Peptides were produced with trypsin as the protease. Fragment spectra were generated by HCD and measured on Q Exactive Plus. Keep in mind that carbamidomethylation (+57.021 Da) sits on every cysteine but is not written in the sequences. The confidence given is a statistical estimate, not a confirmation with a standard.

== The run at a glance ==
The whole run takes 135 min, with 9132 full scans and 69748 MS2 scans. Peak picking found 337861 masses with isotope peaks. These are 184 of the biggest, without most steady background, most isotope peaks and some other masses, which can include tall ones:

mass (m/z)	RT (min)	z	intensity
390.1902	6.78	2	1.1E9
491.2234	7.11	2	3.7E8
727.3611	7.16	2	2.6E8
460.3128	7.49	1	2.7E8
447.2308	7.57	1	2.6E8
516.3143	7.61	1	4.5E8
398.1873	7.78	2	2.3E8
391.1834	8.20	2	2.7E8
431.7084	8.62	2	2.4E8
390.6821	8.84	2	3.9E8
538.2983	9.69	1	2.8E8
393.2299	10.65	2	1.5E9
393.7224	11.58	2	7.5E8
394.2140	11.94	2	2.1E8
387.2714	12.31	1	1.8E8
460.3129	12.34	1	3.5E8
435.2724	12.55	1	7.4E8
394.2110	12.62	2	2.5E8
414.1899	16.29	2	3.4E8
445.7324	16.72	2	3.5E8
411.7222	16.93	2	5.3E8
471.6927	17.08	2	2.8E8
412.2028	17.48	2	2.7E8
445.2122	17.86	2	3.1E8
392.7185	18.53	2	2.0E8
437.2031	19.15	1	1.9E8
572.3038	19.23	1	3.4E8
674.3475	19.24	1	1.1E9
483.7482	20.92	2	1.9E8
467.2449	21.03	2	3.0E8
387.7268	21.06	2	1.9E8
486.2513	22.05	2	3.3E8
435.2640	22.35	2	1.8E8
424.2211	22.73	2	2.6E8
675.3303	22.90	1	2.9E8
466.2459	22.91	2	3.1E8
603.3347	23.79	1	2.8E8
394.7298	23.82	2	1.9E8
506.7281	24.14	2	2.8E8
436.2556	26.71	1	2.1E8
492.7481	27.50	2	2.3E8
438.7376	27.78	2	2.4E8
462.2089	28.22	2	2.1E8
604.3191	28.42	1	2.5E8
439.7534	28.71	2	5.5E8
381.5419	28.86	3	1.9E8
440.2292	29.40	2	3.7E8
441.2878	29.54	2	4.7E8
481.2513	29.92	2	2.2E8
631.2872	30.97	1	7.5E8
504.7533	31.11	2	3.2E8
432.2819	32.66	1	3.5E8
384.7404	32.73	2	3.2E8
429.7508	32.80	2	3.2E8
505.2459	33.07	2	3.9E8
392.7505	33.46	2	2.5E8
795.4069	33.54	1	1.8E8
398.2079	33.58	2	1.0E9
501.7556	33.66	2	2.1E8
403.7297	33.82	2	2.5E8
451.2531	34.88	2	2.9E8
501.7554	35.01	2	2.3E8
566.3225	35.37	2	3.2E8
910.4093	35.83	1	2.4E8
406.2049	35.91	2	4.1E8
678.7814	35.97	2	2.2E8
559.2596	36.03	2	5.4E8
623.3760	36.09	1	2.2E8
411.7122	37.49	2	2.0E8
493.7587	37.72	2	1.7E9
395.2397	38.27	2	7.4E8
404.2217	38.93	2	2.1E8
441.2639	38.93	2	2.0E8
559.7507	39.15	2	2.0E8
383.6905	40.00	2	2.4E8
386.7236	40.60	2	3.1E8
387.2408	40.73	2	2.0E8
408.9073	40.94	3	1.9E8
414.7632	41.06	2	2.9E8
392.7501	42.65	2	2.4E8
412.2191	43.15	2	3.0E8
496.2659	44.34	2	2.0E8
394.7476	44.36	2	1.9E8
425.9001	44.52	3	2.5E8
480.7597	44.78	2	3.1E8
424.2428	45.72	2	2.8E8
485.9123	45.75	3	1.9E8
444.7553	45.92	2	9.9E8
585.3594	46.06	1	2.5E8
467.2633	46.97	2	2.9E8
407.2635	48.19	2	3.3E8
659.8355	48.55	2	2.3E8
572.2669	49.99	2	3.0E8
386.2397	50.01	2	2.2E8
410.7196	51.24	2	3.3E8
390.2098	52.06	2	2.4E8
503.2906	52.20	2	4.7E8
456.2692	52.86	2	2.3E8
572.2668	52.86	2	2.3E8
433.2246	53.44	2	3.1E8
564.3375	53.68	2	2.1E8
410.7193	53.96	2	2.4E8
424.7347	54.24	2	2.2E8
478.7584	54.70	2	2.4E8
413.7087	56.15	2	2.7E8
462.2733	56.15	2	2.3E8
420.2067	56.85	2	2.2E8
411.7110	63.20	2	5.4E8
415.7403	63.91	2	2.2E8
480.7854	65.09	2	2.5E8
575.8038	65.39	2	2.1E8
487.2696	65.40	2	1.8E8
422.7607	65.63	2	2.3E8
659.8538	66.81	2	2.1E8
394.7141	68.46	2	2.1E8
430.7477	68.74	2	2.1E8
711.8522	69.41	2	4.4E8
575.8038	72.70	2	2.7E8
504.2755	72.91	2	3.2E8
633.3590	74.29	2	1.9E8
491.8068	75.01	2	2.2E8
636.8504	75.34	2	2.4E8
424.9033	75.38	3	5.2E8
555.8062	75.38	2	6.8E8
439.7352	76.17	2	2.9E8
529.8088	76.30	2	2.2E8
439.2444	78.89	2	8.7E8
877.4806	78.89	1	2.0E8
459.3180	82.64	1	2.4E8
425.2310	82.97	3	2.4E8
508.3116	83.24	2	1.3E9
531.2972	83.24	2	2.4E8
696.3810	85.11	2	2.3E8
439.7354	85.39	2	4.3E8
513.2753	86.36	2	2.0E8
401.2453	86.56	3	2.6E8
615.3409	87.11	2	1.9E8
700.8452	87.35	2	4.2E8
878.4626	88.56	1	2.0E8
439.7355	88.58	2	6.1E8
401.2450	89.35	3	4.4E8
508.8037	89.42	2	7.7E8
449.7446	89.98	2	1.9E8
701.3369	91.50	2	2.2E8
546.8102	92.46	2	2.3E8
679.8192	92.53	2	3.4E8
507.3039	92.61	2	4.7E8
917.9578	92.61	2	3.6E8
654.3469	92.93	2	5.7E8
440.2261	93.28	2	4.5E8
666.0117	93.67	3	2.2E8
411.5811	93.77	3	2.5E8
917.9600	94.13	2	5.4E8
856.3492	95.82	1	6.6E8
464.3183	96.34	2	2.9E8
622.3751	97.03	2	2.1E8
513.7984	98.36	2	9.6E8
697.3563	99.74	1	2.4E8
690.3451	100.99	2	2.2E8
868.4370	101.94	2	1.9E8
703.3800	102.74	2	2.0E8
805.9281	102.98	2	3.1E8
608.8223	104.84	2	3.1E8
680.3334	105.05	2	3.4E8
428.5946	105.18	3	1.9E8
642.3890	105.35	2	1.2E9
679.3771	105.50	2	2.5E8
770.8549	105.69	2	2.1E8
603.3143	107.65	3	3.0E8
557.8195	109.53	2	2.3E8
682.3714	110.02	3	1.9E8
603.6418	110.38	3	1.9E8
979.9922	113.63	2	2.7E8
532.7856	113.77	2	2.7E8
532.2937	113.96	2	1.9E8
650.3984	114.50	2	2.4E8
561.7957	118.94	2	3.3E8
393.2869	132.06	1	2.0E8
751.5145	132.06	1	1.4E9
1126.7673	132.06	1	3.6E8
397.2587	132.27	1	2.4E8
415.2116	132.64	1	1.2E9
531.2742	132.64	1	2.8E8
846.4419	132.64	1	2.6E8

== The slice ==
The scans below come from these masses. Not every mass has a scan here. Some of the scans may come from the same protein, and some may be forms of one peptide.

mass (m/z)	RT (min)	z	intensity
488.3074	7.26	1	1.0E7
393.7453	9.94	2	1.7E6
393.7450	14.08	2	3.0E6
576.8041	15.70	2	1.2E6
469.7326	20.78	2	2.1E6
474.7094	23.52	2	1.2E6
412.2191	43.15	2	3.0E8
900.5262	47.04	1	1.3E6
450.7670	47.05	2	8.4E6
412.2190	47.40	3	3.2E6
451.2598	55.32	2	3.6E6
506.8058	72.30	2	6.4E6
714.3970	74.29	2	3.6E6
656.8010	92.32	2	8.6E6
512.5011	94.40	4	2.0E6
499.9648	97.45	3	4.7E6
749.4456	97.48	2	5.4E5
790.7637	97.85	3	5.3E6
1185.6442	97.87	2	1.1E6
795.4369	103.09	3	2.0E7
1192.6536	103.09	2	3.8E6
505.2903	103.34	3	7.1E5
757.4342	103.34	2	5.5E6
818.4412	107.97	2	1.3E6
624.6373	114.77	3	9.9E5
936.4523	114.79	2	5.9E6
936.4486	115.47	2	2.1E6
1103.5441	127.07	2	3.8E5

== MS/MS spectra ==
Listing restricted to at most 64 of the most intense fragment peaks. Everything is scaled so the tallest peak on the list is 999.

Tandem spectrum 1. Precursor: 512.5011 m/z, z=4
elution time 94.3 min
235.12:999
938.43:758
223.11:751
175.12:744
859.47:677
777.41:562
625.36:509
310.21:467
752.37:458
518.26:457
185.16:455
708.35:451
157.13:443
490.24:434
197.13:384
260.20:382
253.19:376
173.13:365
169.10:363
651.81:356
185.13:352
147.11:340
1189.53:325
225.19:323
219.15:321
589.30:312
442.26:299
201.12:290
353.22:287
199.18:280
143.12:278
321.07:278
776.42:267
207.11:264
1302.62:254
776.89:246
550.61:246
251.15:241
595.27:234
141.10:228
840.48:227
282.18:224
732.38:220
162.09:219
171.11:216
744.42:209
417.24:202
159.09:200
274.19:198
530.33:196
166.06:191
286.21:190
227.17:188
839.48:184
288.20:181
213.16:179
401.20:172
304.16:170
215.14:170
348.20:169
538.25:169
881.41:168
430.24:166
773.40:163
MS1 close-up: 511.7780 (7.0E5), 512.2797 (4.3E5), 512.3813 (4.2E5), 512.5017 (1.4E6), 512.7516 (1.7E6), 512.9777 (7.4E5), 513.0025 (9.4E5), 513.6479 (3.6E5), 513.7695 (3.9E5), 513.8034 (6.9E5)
Peptide: unassigned

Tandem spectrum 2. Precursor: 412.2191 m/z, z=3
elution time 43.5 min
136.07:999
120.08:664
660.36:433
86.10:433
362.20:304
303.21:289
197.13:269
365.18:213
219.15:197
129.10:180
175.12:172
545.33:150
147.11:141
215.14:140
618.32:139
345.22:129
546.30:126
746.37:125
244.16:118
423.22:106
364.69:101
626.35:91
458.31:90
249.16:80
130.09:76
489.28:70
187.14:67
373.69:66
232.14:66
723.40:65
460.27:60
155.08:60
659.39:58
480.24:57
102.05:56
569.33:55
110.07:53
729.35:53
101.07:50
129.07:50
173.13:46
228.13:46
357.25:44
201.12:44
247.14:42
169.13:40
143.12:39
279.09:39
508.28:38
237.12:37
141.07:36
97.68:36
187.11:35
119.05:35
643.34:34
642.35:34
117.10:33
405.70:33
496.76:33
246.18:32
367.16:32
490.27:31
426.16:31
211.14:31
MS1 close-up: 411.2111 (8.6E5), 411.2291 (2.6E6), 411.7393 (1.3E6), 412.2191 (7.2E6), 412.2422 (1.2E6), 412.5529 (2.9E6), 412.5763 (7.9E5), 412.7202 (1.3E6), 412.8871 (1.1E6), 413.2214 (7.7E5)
Peptide: ELFVQEADKR (confident)
Matched peaks: immonium F = 120.08 | immonium L/I = 86.10 | a3 = 362.20 | y2 = 303.21 | y6-NH3^2 = 365.18 | y1 = 175.12 | a2 = 215.14 | y5 = 618.32 | b6 = 746.37 | y7^2 = 423.22 | y6-H2O^2 = 364.69 | y6^2 = 373.69 | a1 = 102.05 | b6-NH3 = 729.35 | immonium Q = 101.07 | y8^2 = 496.76

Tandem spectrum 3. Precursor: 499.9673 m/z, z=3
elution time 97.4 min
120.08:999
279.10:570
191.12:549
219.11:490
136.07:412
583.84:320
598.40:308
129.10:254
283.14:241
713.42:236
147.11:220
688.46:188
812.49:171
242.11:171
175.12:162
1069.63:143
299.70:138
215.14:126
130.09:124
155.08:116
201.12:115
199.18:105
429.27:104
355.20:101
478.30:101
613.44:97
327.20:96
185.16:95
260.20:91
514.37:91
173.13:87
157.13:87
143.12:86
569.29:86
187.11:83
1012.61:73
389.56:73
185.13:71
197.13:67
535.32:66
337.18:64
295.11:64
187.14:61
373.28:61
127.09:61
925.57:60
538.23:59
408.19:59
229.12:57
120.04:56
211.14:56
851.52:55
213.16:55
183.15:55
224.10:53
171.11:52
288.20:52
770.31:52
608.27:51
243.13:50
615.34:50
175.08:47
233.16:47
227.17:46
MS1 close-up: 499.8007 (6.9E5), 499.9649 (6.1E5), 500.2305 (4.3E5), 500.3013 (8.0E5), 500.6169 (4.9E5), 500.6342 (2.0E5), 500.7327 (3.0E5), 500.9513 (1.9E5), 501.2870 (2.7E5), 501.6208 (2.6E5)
Peptide: AFLPGSLVDVRPVK (fairly confident)
Matched peaks: immonium F = 120.08 | a2 = 191.12 | b2 = 219.11 | y11^2 = 583.84 | y5 = 598.40 | y1-H2O = 129.10 | y6 = 713.42 | y1 = 147.11 | y7 = 812.49 | int. PGS = 242.11 | y10 = 1069.63 | y5^2 = 299.70 | y1-NH3 = 130.09 | int. PG = 155.08 | int. SL = 201.12 | int. LPGS = 355.20 | int. LV-CO = 185.16 | int. SL-CO = 173.13 | int. PGSLVD = 569.29 | y9 = 1012.61 | y11^3 = 389.56 | int. PV = 197.13 | y10^2 = 535.32 | int. PG-CO = 127.09 | y8 = 925.57 | int. LP = 211.14 | int. LV = 213.16 | int. LP-CO = 183.15 | int. PGS-H2O = 224.10

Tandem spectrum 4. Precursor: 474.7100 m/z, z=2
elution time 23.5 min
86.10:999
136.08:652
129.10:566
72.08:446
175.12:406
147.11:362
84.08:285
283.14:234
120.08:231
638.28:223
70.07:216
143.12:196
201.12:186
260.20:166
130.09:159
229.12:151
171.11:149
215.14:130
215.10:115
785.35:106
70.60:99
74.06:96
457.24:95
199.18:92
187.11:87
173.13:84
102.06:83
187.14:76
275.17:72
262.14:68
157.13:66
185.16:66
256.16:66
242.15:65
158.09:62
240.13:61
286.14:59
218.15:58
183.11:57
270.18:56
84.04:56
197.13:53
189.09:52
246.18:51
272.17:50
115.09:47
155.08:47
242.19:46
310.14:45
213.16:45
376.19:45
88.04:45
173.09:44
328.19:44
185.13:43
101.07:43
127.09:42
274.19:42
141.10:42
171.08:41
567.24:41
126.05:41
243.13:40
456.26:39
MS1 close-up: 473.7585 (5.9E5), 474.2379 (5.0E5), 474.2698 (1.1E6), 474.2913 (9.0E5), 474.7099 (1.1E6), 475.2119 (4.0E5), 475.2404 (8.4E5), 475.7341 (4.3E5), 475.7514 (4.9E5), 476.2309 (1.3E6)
Peptide: YFAM[+31.9898]EGAK (fairly confident)
Matched peaks: immonium Y = 136.08 | y1-H2O = 129.10 | y1 = 147.11 | immonium K-NH3 = 84.08 | a2 = 283.14 | immonium F = 120.08 | y6 = 638.28 | y2-NH3 = 201.12 | y1-NH3 = 130.09 | y7 = 785.35 | immonium E = 102.06 | y3 = 275.17 | y2 = 218.15 | immonium E-H2O = 84.04 | y5 = 567.24

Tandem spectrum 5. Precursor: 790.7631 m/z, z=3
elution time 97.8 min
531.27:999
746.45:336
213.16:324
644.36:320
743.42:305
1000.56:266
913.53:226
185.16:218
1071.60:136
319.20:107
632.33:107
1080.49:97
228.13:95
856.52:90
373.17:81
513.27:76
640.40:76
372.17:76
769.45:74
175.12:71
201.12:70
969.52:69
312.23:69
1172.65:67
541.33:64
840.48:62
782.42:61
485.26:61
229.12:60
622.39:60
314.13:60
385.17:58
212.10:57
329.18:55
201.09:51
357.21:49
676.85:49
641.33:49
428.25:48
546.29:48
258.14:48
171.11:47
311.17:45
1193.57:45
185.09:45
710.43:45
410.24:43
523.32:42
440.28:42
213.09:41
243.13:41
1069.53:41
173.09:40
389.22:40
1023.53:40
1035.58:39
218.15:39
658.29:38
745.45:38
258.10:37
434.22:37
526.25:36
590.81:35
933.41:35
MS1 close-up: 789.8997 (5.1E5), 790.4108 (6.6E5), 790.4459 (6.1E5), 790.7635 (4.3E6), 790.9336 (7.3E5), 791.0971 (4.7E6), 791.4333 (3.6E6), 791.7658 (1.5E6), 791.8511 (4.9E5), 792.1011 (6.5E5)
Peptide: IVVQTVEAEQTTASGLVIPDTAK (confident)
Matched peaks: y5 = 531.27 | b2 = 213.16 | y6 = 644.36 | y7 = 743.42 | y10 = 1000.56 | y9 = 913.53 | a2 = 185.16 | y11 = 1071.60 | y3 = 319.20 | int. VQ = 228.13 | y8 = 856.52 | y5-H2O = 513.27 | b6 = 640.40 | b7 = 769.45 | y2-NH3 = 201.12 | b9 = 969.52 | b3 = 312.23 | y12 = 1172.65 | b5 = 541.33 | b8 = 840.48 | int. VE = 229.12 | b6-H2O = 622.39 | int. PDT = 314.13 | int. PDTA = 385.17 | int. VQT = 329.18 | int. EA = 201.09 | int. SGLV = 357.21 | int. VVQT = 428.25 | int. SGL = 258.14 | int. GL = 171.11 | int. VQT-H2O = 311.17 | int. PD-CO = 185.09 | b5-H2O = 523.32 | b4 = 440.28 | int. PD = 213.09 | int. TA = 173.09 | y2 = 218.15 | int. EQ = 258.10 | y4 = 434.22

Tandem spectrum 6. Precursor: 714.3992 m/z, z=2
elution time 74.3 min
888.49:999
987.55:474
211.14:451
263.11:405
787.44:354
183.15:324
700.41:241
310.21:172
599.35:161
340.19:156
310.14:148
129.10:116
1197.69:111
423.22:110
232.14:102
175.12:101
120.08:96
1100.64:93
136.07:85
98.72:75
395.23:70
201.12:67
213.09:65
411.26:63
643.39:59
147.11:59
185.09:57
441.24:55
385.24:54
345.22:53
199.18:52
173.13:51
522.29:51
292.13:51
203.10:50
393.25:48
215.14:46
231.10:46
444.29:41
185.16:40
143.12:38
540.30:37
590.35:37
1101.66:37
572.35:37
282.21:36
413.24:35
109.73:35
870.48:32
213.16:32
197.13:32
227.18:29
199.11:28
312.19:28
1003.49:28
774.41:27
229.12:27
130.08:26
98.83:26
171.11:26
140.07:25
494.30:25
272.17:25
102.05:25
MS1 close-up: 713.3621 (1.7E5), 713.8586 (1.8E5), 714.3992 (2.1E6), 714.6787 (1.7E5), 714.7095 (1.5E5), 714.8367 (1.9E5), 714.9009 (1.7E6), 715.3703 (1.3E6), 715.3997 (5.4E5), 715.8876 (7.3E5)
Peptide: ETPLVTSGAQVIGR (confident)
Matched peaks: y9 = 888.49 | y10 = 987.55 | int. PL = 211.14 | y8 = 787.44 | int. PL-CO = 183.15 | y7 = 700.41 | int. PLV = 310.21 | y12^2 = 599.35 | b3-H2O = 310.14 | y12 = 1197.69 | b4-H2O = 423.22 | y2 = 232.14 | y1 = 175.12 | y11 = 1100.64 | int. VT = 201.12 | b2-H2O = 213.09 | int. TPLV = 411.26 | y6 = 643.39 | b4 = 441.24 | y3 = 345.22 | int. VT-CO = 173.13 | b5-H2O = 522.29 | a2 = 203.10 | b2 = 231.10 | y4 = 444.29 | int. LV-CO = 185.16 | b5 = 540.30 | y12-H2O^2 = 590.35 | y5 = 572.35 | a4 = 413.24 | y9-H2O = 870.48 | int. LV = 213.16 | int. TP = 199.11 | int. IG = 171.11 | a1 = 102.05

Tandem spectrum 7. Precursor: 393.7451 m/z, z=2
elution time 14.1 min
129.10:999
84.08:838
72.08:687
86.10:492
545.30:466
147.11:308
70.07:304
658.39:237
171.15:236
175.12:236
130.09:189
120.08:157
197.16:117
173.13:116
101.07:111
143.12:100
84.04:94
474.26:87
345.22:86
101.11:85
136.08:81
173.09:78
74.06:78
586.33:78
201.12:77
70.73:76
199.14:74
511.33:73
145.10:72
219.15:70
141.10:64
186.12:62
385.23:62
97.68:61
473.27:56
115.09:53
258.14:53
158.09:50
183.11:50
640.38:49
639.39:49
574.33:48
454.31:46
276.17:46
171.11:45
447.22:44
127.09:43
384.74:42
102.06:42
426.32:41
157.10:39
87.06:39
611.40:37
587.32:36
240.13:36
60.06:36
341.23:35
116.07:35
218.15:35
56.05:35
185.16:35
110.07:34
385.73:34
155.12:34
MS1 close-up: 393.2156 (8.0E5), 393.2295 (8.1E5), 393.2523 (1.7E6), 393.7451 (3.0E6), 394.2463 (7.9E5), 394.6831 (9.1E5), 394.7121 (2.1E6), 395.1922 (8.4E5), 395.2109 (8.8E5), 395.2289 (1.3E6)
Peptide: KIAQ[+0.9840]GIR (confident)
Matched peaks: immonium K-NH3 = 84.08 | immonium L/I = 86.10 | y5 = 545.30 | y6 = 658.39 | y1 = 175.12 | y4 = 474.26 | y3 = 345.22 | a1 = 101.11 | parent-NH3^2 = 385.23 | y1-NH3 = 158.09 | parent-H2O^2 = 384.74

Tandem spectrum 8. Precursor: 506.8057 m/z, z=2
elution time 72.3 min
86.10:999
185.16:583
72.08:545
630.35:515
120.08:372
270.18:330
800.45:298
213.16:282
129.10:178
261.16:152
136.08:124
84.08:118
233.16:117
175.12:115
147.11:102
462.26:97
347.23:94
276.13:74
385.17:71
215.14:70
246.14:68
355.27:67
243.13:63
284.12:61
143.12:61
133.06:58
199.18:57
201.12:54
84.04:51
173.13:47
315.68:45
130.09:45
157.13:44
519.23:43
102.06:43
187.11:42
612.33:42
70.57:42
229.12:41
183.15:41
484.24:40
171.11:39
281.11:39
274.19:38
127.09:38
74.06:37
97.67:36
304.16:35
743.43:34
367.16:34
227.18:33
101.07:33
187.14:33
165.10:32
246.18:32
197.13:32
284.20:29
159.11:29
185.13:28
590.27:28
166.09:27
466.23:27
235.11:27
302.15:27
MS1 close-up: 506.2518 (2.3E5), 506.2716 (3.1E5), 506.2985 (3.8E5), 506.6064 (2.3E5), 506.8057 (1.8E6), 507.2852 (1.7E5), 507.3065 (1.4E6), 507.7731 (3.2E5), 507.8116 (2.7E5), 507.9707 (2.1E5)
Peptide: VLGLPAN[+0.9840]TVK (confident)
Matched peaks: immonium L/I = 86.10 | a2 = 185.16 | immonium V = 72.08 | y6 = 630.35 | b3 = 270.18 | y8 = 800.45 | b2 = 213.16 | y1-H2O = 129.10 | immonium K-NH3 = 84.08 | y1 = 147.11 | y4 = 462.26 | y3 = 347.23 | int. PAN[+0.9840]T = 385.17 | int. PAN[+0.9840] = 284.12 | int. LG-CO = 143.12 | int. TV = 201.12 | int. TV-CO = 173.13 | y6^2 = 315.68 | y1-NH3 = 130.09 | y6-H2O = 612.33 | int. PAN[+0.9840]TV = 484.24 | int. LG = 171.11 | immonium T = 74.06 | y7 = 743.43 | y2 = 246.18 | int. LGL = 284.20

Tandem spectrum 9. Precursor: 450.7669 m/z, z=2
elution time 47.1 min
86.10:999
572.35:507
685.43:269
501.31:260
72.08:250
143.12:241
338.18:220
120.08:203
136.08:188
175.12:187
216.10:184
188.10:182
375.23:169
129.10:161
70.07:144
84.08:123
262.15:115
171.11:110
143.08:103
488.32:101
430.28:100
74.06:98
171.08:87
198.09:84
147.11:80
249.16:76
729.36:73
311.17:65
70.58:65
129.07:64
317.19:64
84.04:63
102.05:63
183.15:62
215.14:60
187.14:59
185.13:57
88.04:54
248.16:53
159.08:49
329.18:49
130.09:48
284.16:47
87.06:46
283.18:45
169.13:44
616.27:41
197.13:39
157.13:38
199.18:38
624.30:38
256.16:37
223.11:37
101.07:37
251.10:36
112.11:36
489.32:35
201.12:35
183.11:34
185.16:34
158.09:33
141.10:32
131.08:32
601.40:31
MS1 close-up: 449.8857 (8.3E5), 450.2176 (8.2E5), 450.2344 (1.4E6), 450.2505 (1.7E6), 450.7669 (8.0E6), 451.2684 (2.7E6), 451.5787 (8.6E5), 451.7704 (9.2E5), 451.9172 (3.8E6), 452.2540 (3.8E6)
Peptide: NTLAAIAAR (confident)
Matched peaks: immonium L/I = 86.10 | y6 = 572.35 | y7 = 685.43 | y5 = 501.31 | y1 = 175.12 | b2 = 216.10 | a2 = 188.10 | int. AA = 143.08 | y4 = 430.28 | immonium T = 74.06 | b2-H2O = 198.09 | b3-H2O = 311.17 | y3 = 317.19 | int. TL = 215.14 | int. TL-CO = 187.14 | int. LA = 185.13 | b3 = 329.18 | a1 = 87.06 | int. TL-H2O = 197.13 | int. LA-CO = 157.13 | int. LAA = 256.16 | y1-NH3 = 158.09

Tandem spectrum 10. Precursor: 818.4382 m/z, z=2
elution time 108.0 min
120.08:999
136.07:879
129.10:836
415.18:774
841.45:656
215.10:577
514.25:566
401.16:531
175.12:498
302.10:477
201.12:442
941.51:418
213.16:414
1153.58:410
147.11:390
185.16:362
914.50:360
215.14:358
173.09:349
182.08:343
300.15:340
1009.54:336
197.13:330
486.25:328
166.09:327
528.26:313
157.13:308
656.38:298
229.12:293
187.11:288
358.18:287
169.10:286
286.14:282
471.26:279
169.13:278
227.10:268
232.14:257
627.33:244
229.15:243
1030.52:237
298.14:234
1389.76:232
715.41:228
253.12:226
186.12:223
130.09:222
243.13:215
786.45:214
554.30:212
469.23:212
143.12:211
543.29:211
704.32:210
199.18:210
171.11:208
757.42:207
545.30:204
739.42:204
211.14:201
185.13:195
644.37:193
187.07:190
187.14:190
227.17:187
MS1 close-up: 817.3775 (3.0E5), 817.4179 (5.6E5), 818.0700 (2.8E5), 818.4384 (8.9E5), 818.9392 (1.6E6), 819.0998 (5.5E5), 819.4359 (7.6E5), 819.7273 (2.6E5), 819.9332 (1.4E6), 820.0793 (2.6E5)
Peptide: VDADLIGKPLM[+15.9949]LTAY (fairly confident)
Matched peaks: immonium Y = 136.07 | b2 = 215.10 | b5 = 514.25 | b4 = 401.16 | y1 = 182.08 | y9 = 1009.54 | a5 = 486.25 | a2 = 187.11 | b3 = 286.14 | b6 = 627.33 | y2 = 253.12

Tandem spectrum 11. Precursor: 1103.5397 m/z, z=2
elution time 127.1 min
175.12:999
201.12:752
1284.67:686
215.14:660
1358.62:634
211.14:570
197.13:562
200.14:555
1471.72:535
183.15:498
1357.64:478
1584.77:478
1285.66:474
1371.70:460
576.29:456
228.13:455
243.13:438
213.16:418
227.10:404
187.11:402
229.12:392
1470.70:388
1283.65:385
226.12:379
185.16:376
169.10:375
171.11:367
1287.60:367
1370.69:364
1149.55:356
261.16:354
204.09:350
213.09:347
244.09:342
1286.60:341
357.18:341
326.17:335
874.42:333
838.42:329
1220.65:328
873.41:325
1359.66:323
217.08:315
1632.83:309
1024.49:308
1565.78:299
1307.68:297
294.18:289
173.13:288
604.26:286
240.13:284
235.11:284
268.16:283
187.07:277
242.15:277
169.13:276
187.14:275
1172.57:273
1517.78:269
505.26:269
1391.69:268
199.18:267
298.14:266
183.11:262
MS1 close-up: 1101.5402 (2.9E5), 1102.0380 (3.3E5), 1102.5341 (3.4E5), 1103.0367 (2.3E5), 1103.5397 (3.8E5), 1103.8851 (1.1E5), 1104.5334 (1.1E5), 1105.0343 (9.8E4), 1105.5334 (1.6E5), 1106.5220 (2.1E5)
Peptide: QDTYLLLADFADYVATQEK picked at isotope +2 (leaning); Q[+0.9840]DTYLLLADFADYVATQEK picked at isotope +1 (doubtful)
The 1 Da shift has two readings: isotope or deamidation.
Matched peaks for the leading candidate: y13 isotope = 1471.72 | y12 = 1357.64 | y5 = 576.29 | y13 = 1470.70 | y11 isotope = 1287.60 | b2 = 244.09 | y11 = 1286.60 | y7 = 838.42 | y9 = 1024.49 | y14-H2O = 1565.78 | b5-NH3 = 604.26 | y4 = 505.26

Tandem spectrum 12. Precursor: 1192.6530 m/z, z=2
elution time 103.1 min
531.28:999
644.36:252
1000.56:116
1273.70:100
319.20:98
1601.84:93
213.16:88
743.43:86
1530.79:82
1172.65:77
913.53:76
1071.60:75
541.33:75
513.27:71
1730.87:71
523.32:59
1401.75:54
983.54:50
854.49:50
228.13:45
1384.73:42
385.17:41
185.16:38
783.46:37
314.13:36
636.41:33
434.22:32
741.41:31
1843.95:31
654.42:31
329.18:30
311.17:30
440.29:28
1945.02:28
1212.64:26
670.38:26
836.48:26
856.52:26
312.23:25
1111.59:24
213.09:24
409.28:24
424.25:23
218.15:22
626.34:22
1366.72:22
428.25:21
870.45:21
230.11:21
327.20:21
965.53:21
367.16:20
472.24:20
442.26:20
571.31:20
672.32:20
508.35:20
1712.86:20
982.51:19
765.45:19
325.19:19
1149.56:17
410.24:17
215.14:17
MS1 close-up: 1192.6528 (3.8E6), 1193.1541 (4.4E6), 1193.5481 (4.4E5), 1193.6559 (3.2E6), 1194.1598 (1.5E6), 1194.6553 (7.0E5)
Peptide: no peptide assigned

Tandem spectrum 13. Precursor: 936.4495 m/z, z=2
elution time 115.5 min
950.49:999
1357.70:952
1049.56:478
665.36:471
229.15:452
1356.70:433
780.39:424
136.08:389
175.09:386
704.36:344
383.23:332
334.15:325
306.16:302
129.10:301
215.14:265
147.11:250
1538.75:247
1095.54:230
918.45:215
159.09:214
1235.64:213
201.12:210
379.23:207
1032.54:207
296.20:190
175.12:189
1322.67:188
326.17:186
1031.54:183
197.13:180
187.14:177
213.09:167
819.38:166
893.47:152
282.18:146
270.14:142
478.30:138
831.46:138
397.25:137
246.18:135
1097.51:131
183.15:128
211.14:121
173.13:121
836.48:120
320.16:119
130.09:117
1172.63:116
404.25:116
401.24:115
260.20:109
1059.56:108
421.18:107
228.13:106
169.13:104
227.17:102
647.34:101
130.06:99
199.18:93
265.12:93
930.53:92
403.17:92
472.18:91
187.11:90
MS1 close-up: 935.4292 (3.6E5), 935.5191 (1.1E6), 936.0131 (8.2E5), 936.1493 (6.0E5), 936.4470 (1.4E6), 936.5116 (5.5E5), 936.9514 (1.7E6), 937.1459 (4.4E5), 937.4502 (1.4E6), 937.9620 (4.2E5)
Peptide: FWSESWVGLN[+0.9840]GGFGTVK (confident)
Matched peaks: y10 = 950.49 | y11 = 1049.56 | y7 = 665.36 | y2-NH3 = 229.15 | y8 = 780.39 | b2 = 334.15 | a2 = 306.16 | y1-H2O = 129.10 | y1 = 147.11 | y15 = 1538.75 | immonium W = 159.09 | y12 = 1235.64 | int. TV = 201.12 | y11-NH3 = 1032.54 | y13 = 1322.67 | y11-H2O = 1031.54 | y9 = 893.47 | y2 = 246.18 | int. TV-CO = 173.13 | y1-NH3 = 130.09 | y4 = 404.25 | b3 = 421.18 | y7-H2O = 647.34

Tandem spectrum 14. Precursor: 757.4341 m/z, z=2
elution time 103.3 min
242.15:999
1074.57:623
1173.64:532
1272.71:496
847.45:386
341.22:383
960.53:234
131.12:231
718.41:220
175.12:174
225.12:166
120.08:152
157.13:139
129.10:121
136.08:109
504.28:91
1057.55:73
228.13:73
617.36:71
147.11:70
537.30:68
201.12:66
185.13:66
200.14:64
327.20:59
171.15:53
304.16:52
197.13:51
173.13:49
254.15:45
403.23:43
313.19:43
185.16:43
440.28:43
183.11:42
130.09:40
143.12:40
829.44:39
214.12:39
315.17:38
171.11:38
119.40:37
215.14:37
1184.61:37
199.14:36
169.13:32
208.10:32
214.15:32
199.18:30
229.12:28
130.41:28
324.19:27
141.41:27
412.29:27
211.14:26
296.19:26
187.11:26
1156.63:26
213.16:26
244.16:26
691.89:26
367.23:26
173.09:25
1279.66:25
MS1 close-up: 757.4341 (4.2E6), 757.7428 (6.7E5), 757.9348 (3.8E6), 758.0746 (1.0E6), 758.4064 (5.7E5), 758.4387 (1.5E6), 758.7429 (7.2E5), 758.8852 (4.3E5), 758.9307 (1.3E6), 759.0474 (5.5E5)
Peptide: LQVVNLETLTVER (confident)
Matched peaks: b2 = 242.15 | y9 = 1074.57 | y10 = 1173.64 | y11 = 1272.71 | y7 = 847.45 | b3 = 341.22 | y8 = 960.53 | y6 = 718.41 | y1 = 175.12 | b2-NH3 = 225.12 | y4 = 504.28 | y9-NH3 = 1057.55 | int. QV = 228.13 | y5 = 617.36 | b5-NH3 = 537.30 | int. TV = 201.12 | int. QV-CO = 200.14 | int. QVV = 327.20 | int. VV-CO = 171.15 | y2 = 304.16 | int. TL-H2O = 197.13 | int. TV-CO = 173.13 | y3 = 403.23 | int. VVN = 313.19 | b4 = 440.28 | int. TV-H2O = 183.11 | y7-H2O = 829.44 | int. VN = 214.12 | int. TL = 215.14 | int. VV = 199.14 | a2 = 214.15 | int. VE = 229.12 | b3-NH3 = 324.19 | a4 = 412.29 | y12-H2O^2 = 691.89

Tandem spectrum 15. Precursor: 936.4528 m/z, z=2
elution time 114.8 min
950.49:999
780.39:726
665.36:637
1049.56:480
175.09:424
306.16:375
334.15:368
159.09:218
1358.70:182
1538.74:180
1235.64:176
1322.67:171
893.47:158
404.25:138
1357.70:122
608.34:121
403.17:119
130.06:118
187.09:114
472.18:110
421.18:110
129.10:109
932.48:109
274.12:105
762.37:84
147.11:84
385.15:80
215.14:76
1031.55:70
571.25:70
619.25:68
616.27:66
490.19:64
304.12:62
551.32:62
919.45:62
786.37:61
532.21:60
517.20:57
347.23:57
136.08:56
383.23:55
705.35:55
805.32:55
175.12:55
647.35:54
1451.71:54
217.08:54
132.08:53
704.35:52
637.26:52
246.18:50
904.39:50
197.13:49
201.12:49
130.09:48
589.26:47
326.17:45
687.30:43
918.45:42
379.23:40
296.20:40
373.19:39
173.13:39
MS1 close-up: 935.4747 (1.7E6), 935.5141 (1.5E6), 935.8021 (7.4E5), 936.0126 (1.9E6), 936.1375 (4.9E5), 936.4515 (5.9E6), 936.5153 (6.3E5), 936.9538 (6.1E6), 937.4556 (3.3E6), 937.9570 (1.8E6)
The same precursor as scan 13. Shared peaks include scan 13's y7, y8, y9, y10, y11, y12, y13 and y15.
Peptide: FWSESWVGLN[+0.9840]GGFGTVK (confident)
Matched peaks: y10 = 950.49 | y8 = 780.39 | y7 = 665.36 | y11 = 1049.56 | a2 = 306.16 | b2 = 334.15 | immonium W = 159.09 | y15 = 1538.74 | y12 = 1235.64 | y13 = 1322.67 | y9 = 893.47 | y4 = 404.25 | y6 = 608.34 | b3-H2O = 403.17 | b3 = 421.18 | y1-H2O = 129.10 | y10-H2O = 932.48 | int. WS = 274.12 | y8-H2O = 762.37 | y1 = 147.11 | y11-H2O = 1031.55 | b5-H2O = 619.25 | int. WSES = 490.19 | y5 = 551.32 | b4-H2O = 532.21 | y3 = 347.23 | b6-H2O = 805.32 | y7-H2O = 647.35 | y14 = 1451.71 | int. SE = 217.08 | b5 = 637.26 | y2 = 246.18 | int. TV = 201.12 | y1-NH3 = 130.09 | int. SWV = 373.19 | int. TV-CO = 173.13

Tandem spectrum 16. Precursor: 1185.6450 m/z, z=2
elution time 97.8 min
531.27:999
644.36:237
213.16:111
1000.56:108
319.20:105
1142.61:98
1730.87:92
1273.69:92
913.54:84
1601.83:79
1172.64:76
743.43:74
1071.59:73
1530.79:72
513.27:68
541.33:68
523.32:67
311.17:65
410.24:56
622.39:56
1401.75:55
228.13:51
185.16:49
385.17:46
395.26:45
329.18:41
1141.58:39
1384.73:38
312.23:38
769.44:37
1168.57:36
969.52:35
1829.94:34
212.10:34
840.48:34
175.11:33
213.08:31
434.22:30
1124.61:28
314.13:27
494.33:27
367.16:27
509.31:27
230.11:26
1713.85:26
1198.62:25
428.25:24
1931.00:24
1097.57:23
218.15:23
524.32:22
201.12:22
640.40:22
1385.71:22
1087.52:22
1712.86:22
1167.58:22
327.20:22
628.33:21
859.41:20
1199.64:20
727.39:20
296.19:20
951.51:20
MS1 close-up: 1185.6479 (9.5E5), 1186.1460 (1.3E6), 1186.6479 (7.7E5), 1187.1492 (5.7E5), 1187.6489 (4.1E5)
The same neutral mass as scan 5, at another charge and at about the same time. Recurring here: scan 5's y4, y5, y6, y7, y9, y10, y11 and y12.
Peptide: IVVQTVEAEQTTASGLVIPDTAK (confident)
Matched peaks: y5 = 531.27 | y6 = 644.36 | b2 = 213.16 | y10 = 1000.56 | y3 = 319.20 | y17 = 1730.87 | y13 = 1273.69 | y9 = 913.54 | y16 = 1601.83 | y12 = 1172.64 | y7 = 743.43 | y11 = 1071.59 | y15 = 1530.79 | y5-H2O = 513.27 | b5 = 541.33 | b5-H2O = 523.32 | int. VQT-H2O = 311.17 | b6-H2O = 622.39 | y14 = 1401.75 | int. VQ = 228.13 | int. PDTA = 385.17 | int. VQT = 329.18 | y14-NH3 = 1384.73 | b3 = 312.23 | b7 = 769.44 | b9 = 969.52 | y18 = 1829.94 | int. QT-H2O = 212.10 | b8 = 840.48 | y4 = 434.22 | int. PDT = 314.13 | int. QT = 230.11 | y17-NH3 = 1713.85 | b11 = 1198.62 | int. VVQT = 428.25 | y19 = 1931.00 | b10 = 1097.57 | y2 = 218.15 | y2-NH3 = 201.12 | b6 = 640.40 | y17-H2O = 1712.86 | int. VVQ = 327.20 | b9-H2O = 951.51

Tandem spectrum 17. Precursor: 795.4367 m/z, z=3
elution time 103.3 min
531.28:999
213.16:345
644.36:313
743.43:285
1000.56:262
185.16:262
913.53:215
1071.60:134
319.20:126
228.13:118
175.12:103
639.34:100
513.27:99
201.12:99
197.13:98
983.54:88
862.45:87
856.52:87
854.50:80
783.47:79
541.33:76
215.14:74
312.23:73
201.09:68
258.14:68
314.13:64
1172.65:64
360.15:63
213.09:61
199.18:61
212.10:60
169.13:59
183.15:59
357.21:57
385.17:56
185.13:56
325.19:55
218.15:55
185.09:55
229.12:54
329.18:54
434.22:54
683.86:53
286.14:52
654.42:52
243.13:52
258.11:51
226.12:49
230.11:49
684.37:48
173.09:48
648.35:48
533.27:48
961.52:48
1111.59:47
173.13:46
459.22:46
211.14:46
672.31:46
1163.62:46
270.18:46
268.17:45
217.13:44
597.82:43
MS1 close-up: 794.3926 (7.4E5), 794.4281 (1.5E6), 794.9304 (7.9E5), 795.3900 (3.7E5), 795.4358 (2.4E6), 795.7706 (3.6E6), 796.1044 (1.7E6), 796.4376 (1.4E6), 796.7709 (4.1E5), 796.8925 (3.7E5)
Against scan 16, this peptide measures about 14.01 Da heavier. Shared peaks include that scan's y4, y5, y6, y7, y9, y10, y11 and y12. Moved by the same mass: scan 16's b7 to 783.47, b8 to 854.50, b9 to 983.54, b10 to 1111.59.
Peptide: IVVQTVE[+14.0157]AEQTTASGLVIPDTAK (leaning)
Matched peaks: y5 = 531.28 | b2 = 213.16 | y6 = 644.36 | y7 = 743.43 | y10 = 1000.56 | a2 = 185.16 | y9 = 913.53 | y11 = 1071.60 | y3 = 319.20 | int. VQ = 228.13 | y5-H2O = 513.27 | y2-NH3 = 201.12 | b9 = 983.54 | b8 = 854.50 | b7 = 783.47 | b5 = 541.33 | int. VE[+14.0157]-CO = 215.14 | b3 = 312.23 | int. AE = 201.09 | int. SGL = 258.14 | int. PDT = 314.13 | y12 = 1172.65 | int. PD = 213.09 | int. QT-H2O = 212.10 | int. IP-CO = 183.15 | int. SGLV = 357.21 | int. PDTA = 385.17 | y2 = 218.15 | int. PD-CO = 185.09 | int. VQT = 329.18 | y4 = 434.22 | int. VE[+14.0157] = 243.13 | int. EQ = 258.11 | int. QT = 230.11 | int. TA = 173.09 | b10 = 1111.59 | int. IP = 211.14 | int. GLV = 270.18

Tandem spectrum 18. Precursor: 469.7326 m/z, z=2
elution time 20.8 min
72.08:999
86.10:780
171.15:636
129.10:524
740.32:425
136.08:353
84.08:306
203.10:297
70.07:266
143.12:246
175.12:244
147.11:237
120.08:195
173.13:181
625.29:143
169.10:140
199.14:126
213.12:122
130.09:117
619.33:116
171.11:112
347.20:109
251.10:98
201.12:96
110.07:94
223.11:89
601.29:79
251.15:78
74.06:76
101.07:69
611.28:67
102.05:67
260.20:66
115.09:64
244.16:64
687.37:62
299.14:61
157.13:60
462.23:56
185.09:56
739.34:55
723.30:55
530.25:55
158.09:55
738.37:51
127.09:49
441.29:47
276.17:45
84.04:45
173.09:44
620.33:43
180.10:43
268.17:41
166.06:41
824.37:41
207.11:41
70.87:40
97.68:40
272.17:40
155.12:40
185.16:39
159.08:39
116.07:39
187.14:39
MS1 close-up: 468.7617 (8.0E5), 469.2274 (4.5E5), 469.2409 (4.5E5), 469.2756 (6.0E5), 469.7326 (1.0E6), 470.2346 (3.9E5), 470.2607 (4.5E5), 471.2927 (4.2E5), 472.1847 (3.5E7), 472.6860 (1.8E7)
Peptide: Q[+0.9840]AITDAYR (leaning)
Matched peaks: immonium L/I = 86.10 | immonium Y = 136.08 | y1 = 175.12 | y5 = 625.29 | b6 = 601.29 | immonium T = 74.06 | a1 = 102.05 | b5 = 530.25 | y1-NH3 = 158.09 | y6 = 738.37 | a2 = 173.09

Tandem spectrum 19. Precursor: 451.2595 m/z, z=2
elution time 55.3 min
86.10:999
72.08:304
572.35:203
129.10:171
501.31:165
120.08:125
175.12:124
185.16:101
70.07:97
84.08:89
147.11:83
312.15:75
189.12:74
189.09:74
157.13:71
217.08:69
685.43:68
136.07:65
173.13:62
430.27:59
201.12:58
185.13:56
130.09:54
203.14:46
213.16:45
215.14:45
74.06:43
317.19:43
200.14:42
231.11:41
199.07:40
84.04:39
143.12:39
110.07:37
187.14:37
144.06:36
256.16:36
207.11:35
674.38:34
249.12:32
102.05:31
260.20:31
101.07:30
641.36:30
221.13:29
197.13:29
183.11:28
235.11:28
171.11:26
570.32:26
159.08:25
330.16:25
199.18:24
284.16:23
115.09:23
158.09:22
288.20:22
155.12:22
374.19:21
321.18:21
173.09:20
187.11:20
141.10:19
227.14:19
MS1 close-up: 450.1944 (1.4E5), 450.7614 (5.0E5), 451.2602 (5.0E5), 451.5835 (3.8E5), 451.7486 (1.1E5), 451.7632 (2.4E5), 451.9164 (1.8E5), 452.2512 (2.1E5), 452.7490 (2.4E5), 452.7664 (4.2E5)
Against scan 9, this peptide measures about 0.99 Da heavier. The peaks in common include scan 9's y1, y3, y4, y5, y6 and y7. Moved by the same mass: scan 9's b2 to 217.08, b3 to 330.16.
Peptide: N[+0.9840]TLAAIAAR (confident)
Matched peaks: immonium L/I = 86.10 | y6 = 572.35 | y5 = 501.31 | y1 = 175.12 | b3-H2O = 312.15 | a2 = 189.09 | int. LA-CO = 157.13 | b2 = 217.08 | y7 = 685.43 | y4 = 430.27 | int. LA = 185.13 | int. TL = 215.14 | immonium T = 74.06 | y3 = 317.19 | b2-H2O = 199.07 | int. TL-CO = 187.14 | int. LAA = 256.16 | int. TL-H2O = 197.13 | b3 = 330.16 | y1-NH3 = 158.09

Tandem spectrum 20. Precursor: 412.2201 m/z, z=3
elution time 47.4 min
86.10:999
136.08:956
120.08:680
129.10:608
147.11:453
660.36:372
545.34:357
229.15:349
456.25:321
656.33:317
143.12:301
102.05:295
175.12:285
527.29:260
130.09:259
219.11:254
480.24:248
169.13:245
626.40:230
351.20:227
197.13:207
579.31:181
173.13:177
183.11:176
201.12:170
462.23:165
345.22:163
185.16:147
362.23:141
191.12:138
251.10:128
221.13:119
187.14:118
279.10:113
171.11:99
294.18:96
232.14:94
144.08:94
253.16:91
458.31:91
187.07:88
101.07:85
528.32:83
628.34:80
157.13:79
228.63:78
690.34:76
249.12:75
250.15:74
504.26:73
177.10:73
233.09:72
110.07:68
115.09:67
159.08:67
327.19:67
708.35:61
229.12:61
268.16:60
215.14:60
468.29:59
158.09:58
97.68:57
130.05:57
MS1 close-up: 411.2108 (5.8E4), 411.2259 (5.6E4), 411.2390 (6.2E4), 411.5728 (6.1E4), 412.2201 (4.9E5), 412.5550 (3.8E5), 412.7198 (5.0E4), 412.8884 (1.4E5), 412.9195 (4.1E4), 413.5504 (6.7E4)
Peptide: LRAN[+0.9840]AEVEGFK (fairly confident)
Matched peaks: immonium L/I = 86.10 | immonium F = 120.08 | y1-H2O = 129.10 | y1 = 147.11 | b4 = 456.25 | b6 = 656.33 | immonium E = 102.05 | b5 = 527.29 | y1-NH3 = 130.09 | y4 = 480.24 | y3 = 351.20 | y5 = 579.31 | y4-H2O = 462.23 | y2 = 294.18 | b2-NH3 = 253.16 | a6 = 628.34 | b4^2 = 228.63 | y6-H2O = 690.34 | y6 = 708.35

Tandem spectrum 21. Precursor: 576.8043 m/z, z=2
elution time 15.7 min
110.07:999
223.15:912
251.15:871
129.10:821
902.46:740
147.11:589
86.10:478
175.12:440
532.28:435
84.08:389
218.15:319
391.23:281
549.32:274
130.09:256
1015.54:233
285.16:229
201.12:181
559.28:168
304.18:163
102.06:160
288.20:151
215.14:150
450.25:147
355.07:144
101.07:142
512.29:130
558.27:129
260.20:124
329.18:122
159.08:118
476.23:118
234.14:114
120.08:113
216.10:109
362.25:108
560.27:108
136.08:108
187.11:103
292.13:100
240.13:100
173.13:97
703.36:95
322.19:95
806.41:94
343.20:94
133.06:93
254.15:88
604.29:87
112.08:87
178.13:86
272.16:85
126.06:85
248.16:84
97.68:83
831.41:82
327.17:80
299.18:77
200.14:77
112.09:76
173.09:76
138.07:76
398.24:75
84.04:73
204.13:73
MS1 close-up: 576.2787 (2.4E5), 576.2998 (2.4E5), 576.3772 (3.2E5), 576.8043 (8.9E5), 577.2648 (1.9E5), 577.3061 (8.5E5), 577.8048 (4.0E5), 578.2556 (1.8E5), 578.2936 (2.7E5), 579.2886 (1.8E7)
Peptide: HLAQVQEEAK (confident)
Matched peaks: immonium H = 110.07 | a2 = 223.15 | b2 = 251.15 | y1-H2O = 129.10 | y8 = 902.46 | y1 = 147.11 | immonium L/I = 86.10 | immonium K-NH3 = 84.08 | y2 = 218.15 | b5 = 549.32 | y1-NH3 = 130.09 | y9 = 1015.54 | y2-NH3 = 201.12 | b3-H2O = 304.18 | immonium E = 102.06 | b4 = 450.25 | immonium Q = 101.07 | y3-H2O = 329.18 | y4 = 476.23 | y6 = 703.36 | b3 = 322.19 | y5 = 604.29 | y7 = 831.41 | y2-H2O = 200.14 | immonium E-H2O = 84.04

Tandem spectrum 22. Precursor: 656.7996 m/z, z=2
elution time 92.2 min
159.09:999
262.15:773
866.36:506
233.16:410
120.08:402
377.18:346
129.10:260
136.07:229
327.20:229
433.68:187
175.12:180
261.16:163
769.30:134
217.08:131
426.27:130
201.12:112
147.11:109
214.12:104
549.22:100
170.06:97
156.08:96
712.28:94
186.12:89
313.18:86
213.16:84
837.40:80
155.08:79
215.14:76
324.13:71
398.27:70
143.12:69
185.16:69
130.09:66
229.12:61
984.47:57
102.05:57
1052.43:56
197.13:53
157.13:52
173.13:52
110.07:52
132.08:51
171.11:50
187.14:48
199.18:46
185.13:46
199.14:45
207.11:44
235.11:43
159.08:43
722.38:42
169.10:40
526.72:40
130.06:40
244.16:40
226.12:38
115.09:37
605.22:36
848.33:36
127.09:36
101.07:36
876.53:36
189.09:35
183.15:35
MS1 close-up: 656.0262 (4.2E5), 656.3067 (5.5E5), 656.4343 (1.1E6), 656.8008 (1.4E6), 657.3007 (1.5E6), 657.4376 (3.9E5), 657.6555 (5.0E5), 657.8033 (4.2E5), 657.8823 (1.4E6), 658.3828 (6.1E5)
Peptide: FIWPGYGDN[+0.9840]SR (confident)
Matched peaks: immonium W = 159.09 | y2 = 262.15 | y8 = 866.36 | a2 = 233.16 | immonium F = 120.08 | y3 = 377.18 | immonium Y = 136.07 | y8^2 = 433.68 | y1 = 175.12 | b2 = 261.16 | y7 = 769.30 | y5 = 549.22 | y6 = 712.28 | int. PG = 155.08 | y9 = 1052.43 | y9^2 = 526.72 | int. PGYGDN[+0.9840] = 605.22 | int. PG-CO = 127.09

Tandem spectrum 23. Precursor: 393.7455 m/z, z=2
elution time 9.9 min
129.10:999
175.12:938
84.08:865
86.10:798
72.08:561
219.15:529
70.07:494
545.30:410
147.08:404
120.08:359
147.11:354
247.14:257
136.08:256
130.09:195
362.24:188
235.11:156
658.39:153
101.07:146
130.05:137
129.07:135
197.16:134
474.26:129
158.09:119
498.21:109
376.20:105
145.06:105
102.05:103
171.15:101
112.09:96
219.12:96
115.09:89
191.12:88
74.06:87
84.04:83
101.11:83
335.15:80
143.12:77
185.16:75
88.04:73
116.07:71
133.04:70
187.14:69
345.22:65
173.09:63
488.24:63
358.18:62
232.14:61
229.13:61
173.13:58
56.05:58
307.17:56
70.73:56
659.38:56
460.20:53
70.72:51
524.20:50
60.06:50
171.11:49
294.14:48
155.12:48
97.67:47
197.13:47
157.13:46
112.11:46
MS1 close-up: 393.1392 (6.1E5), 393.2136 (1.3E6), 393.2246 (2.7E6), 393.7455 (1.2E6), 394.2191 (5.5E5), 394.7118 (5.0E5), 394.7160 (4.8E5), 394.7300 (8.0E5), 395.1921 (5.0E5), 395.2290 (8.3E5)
Peptide: KLEAGIR (doubtful); KIAQ[+0.9840]GIR (doubtful)
More than one sequence is compatible with the scan.
Matched peaks for the leading candidate: y1 = 175.12 | immonium K-NH3 = 84.08 | immonium L/I = 86.10 | y5 = 545.30 | y6 = 658.39 | y1-NH3 = 158.09 | immonium E = 102.05 | immonium R-NH3 = 112.09 | immonium E-H2O = 84.04 | a1 = 101.11 | y3 = 345.22

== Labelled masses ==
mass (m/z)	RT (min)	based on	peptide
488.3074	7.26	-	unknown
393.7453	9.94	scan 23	KLEAGIR (only a guess)
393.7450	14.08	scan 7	KIAQ[+0.9840]GIR
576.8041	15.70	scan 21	HLAQVQEEAK
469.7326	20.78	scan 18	Q[+0.9840]AITDAYR (uncertain)
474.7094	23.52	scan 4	YFAM[+31.9898]EGAK
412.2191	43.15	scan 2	ELFVQEADKR
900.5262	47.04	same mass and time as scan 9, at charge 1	NTLAAIAAR
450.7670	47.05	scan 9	NTLAAIAAR
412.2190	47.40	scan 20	LRAN[+0.9840]AEVEGFK
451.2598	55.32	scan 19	N[+0.9840]TLAAIAAR
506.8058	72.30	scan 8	VLGLPAN[+0.9840]TVK
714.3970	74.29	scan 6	ETPLVTSGAQVIGR
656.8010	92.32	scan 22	FIWPGYGDN[+0.9840]SR
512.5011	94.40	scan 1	unknown
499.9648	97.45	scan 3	AFLPGSLVDVRPVK
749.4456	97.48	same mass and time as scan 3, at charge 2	AFLPGSLVDVRPVK
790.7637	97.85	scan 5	IVVQTVEAEQTTASGLVIPDTAK
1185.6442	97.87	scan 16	IVVQTVEAEQTTASGLVIPDTAK
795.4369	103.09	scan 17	IVVQTVE[+14.0157]AEQTTASGLVIPDTAK (uncertain)
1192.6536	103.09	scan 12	unknown
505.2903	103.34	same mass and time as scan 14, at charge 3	LQVVNLETLTVER
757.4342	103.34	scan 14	LQVVNLETLTVER
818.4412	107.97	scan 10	VDADLIGKPLM[+15.9949]LTAY
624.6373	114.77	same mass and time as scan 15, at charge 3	FWSESWVGLN[+0.9840]GGFGTVK
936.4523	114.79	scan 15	FWSESWVGLN[+0.9840]GGFGTVK
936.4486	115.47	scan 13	FWSESWVGLN[+0.9840]GGFGTVK
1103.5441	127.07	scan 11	QDTYLLLADFADYVATQEK picked at isotope +2 (uncertain)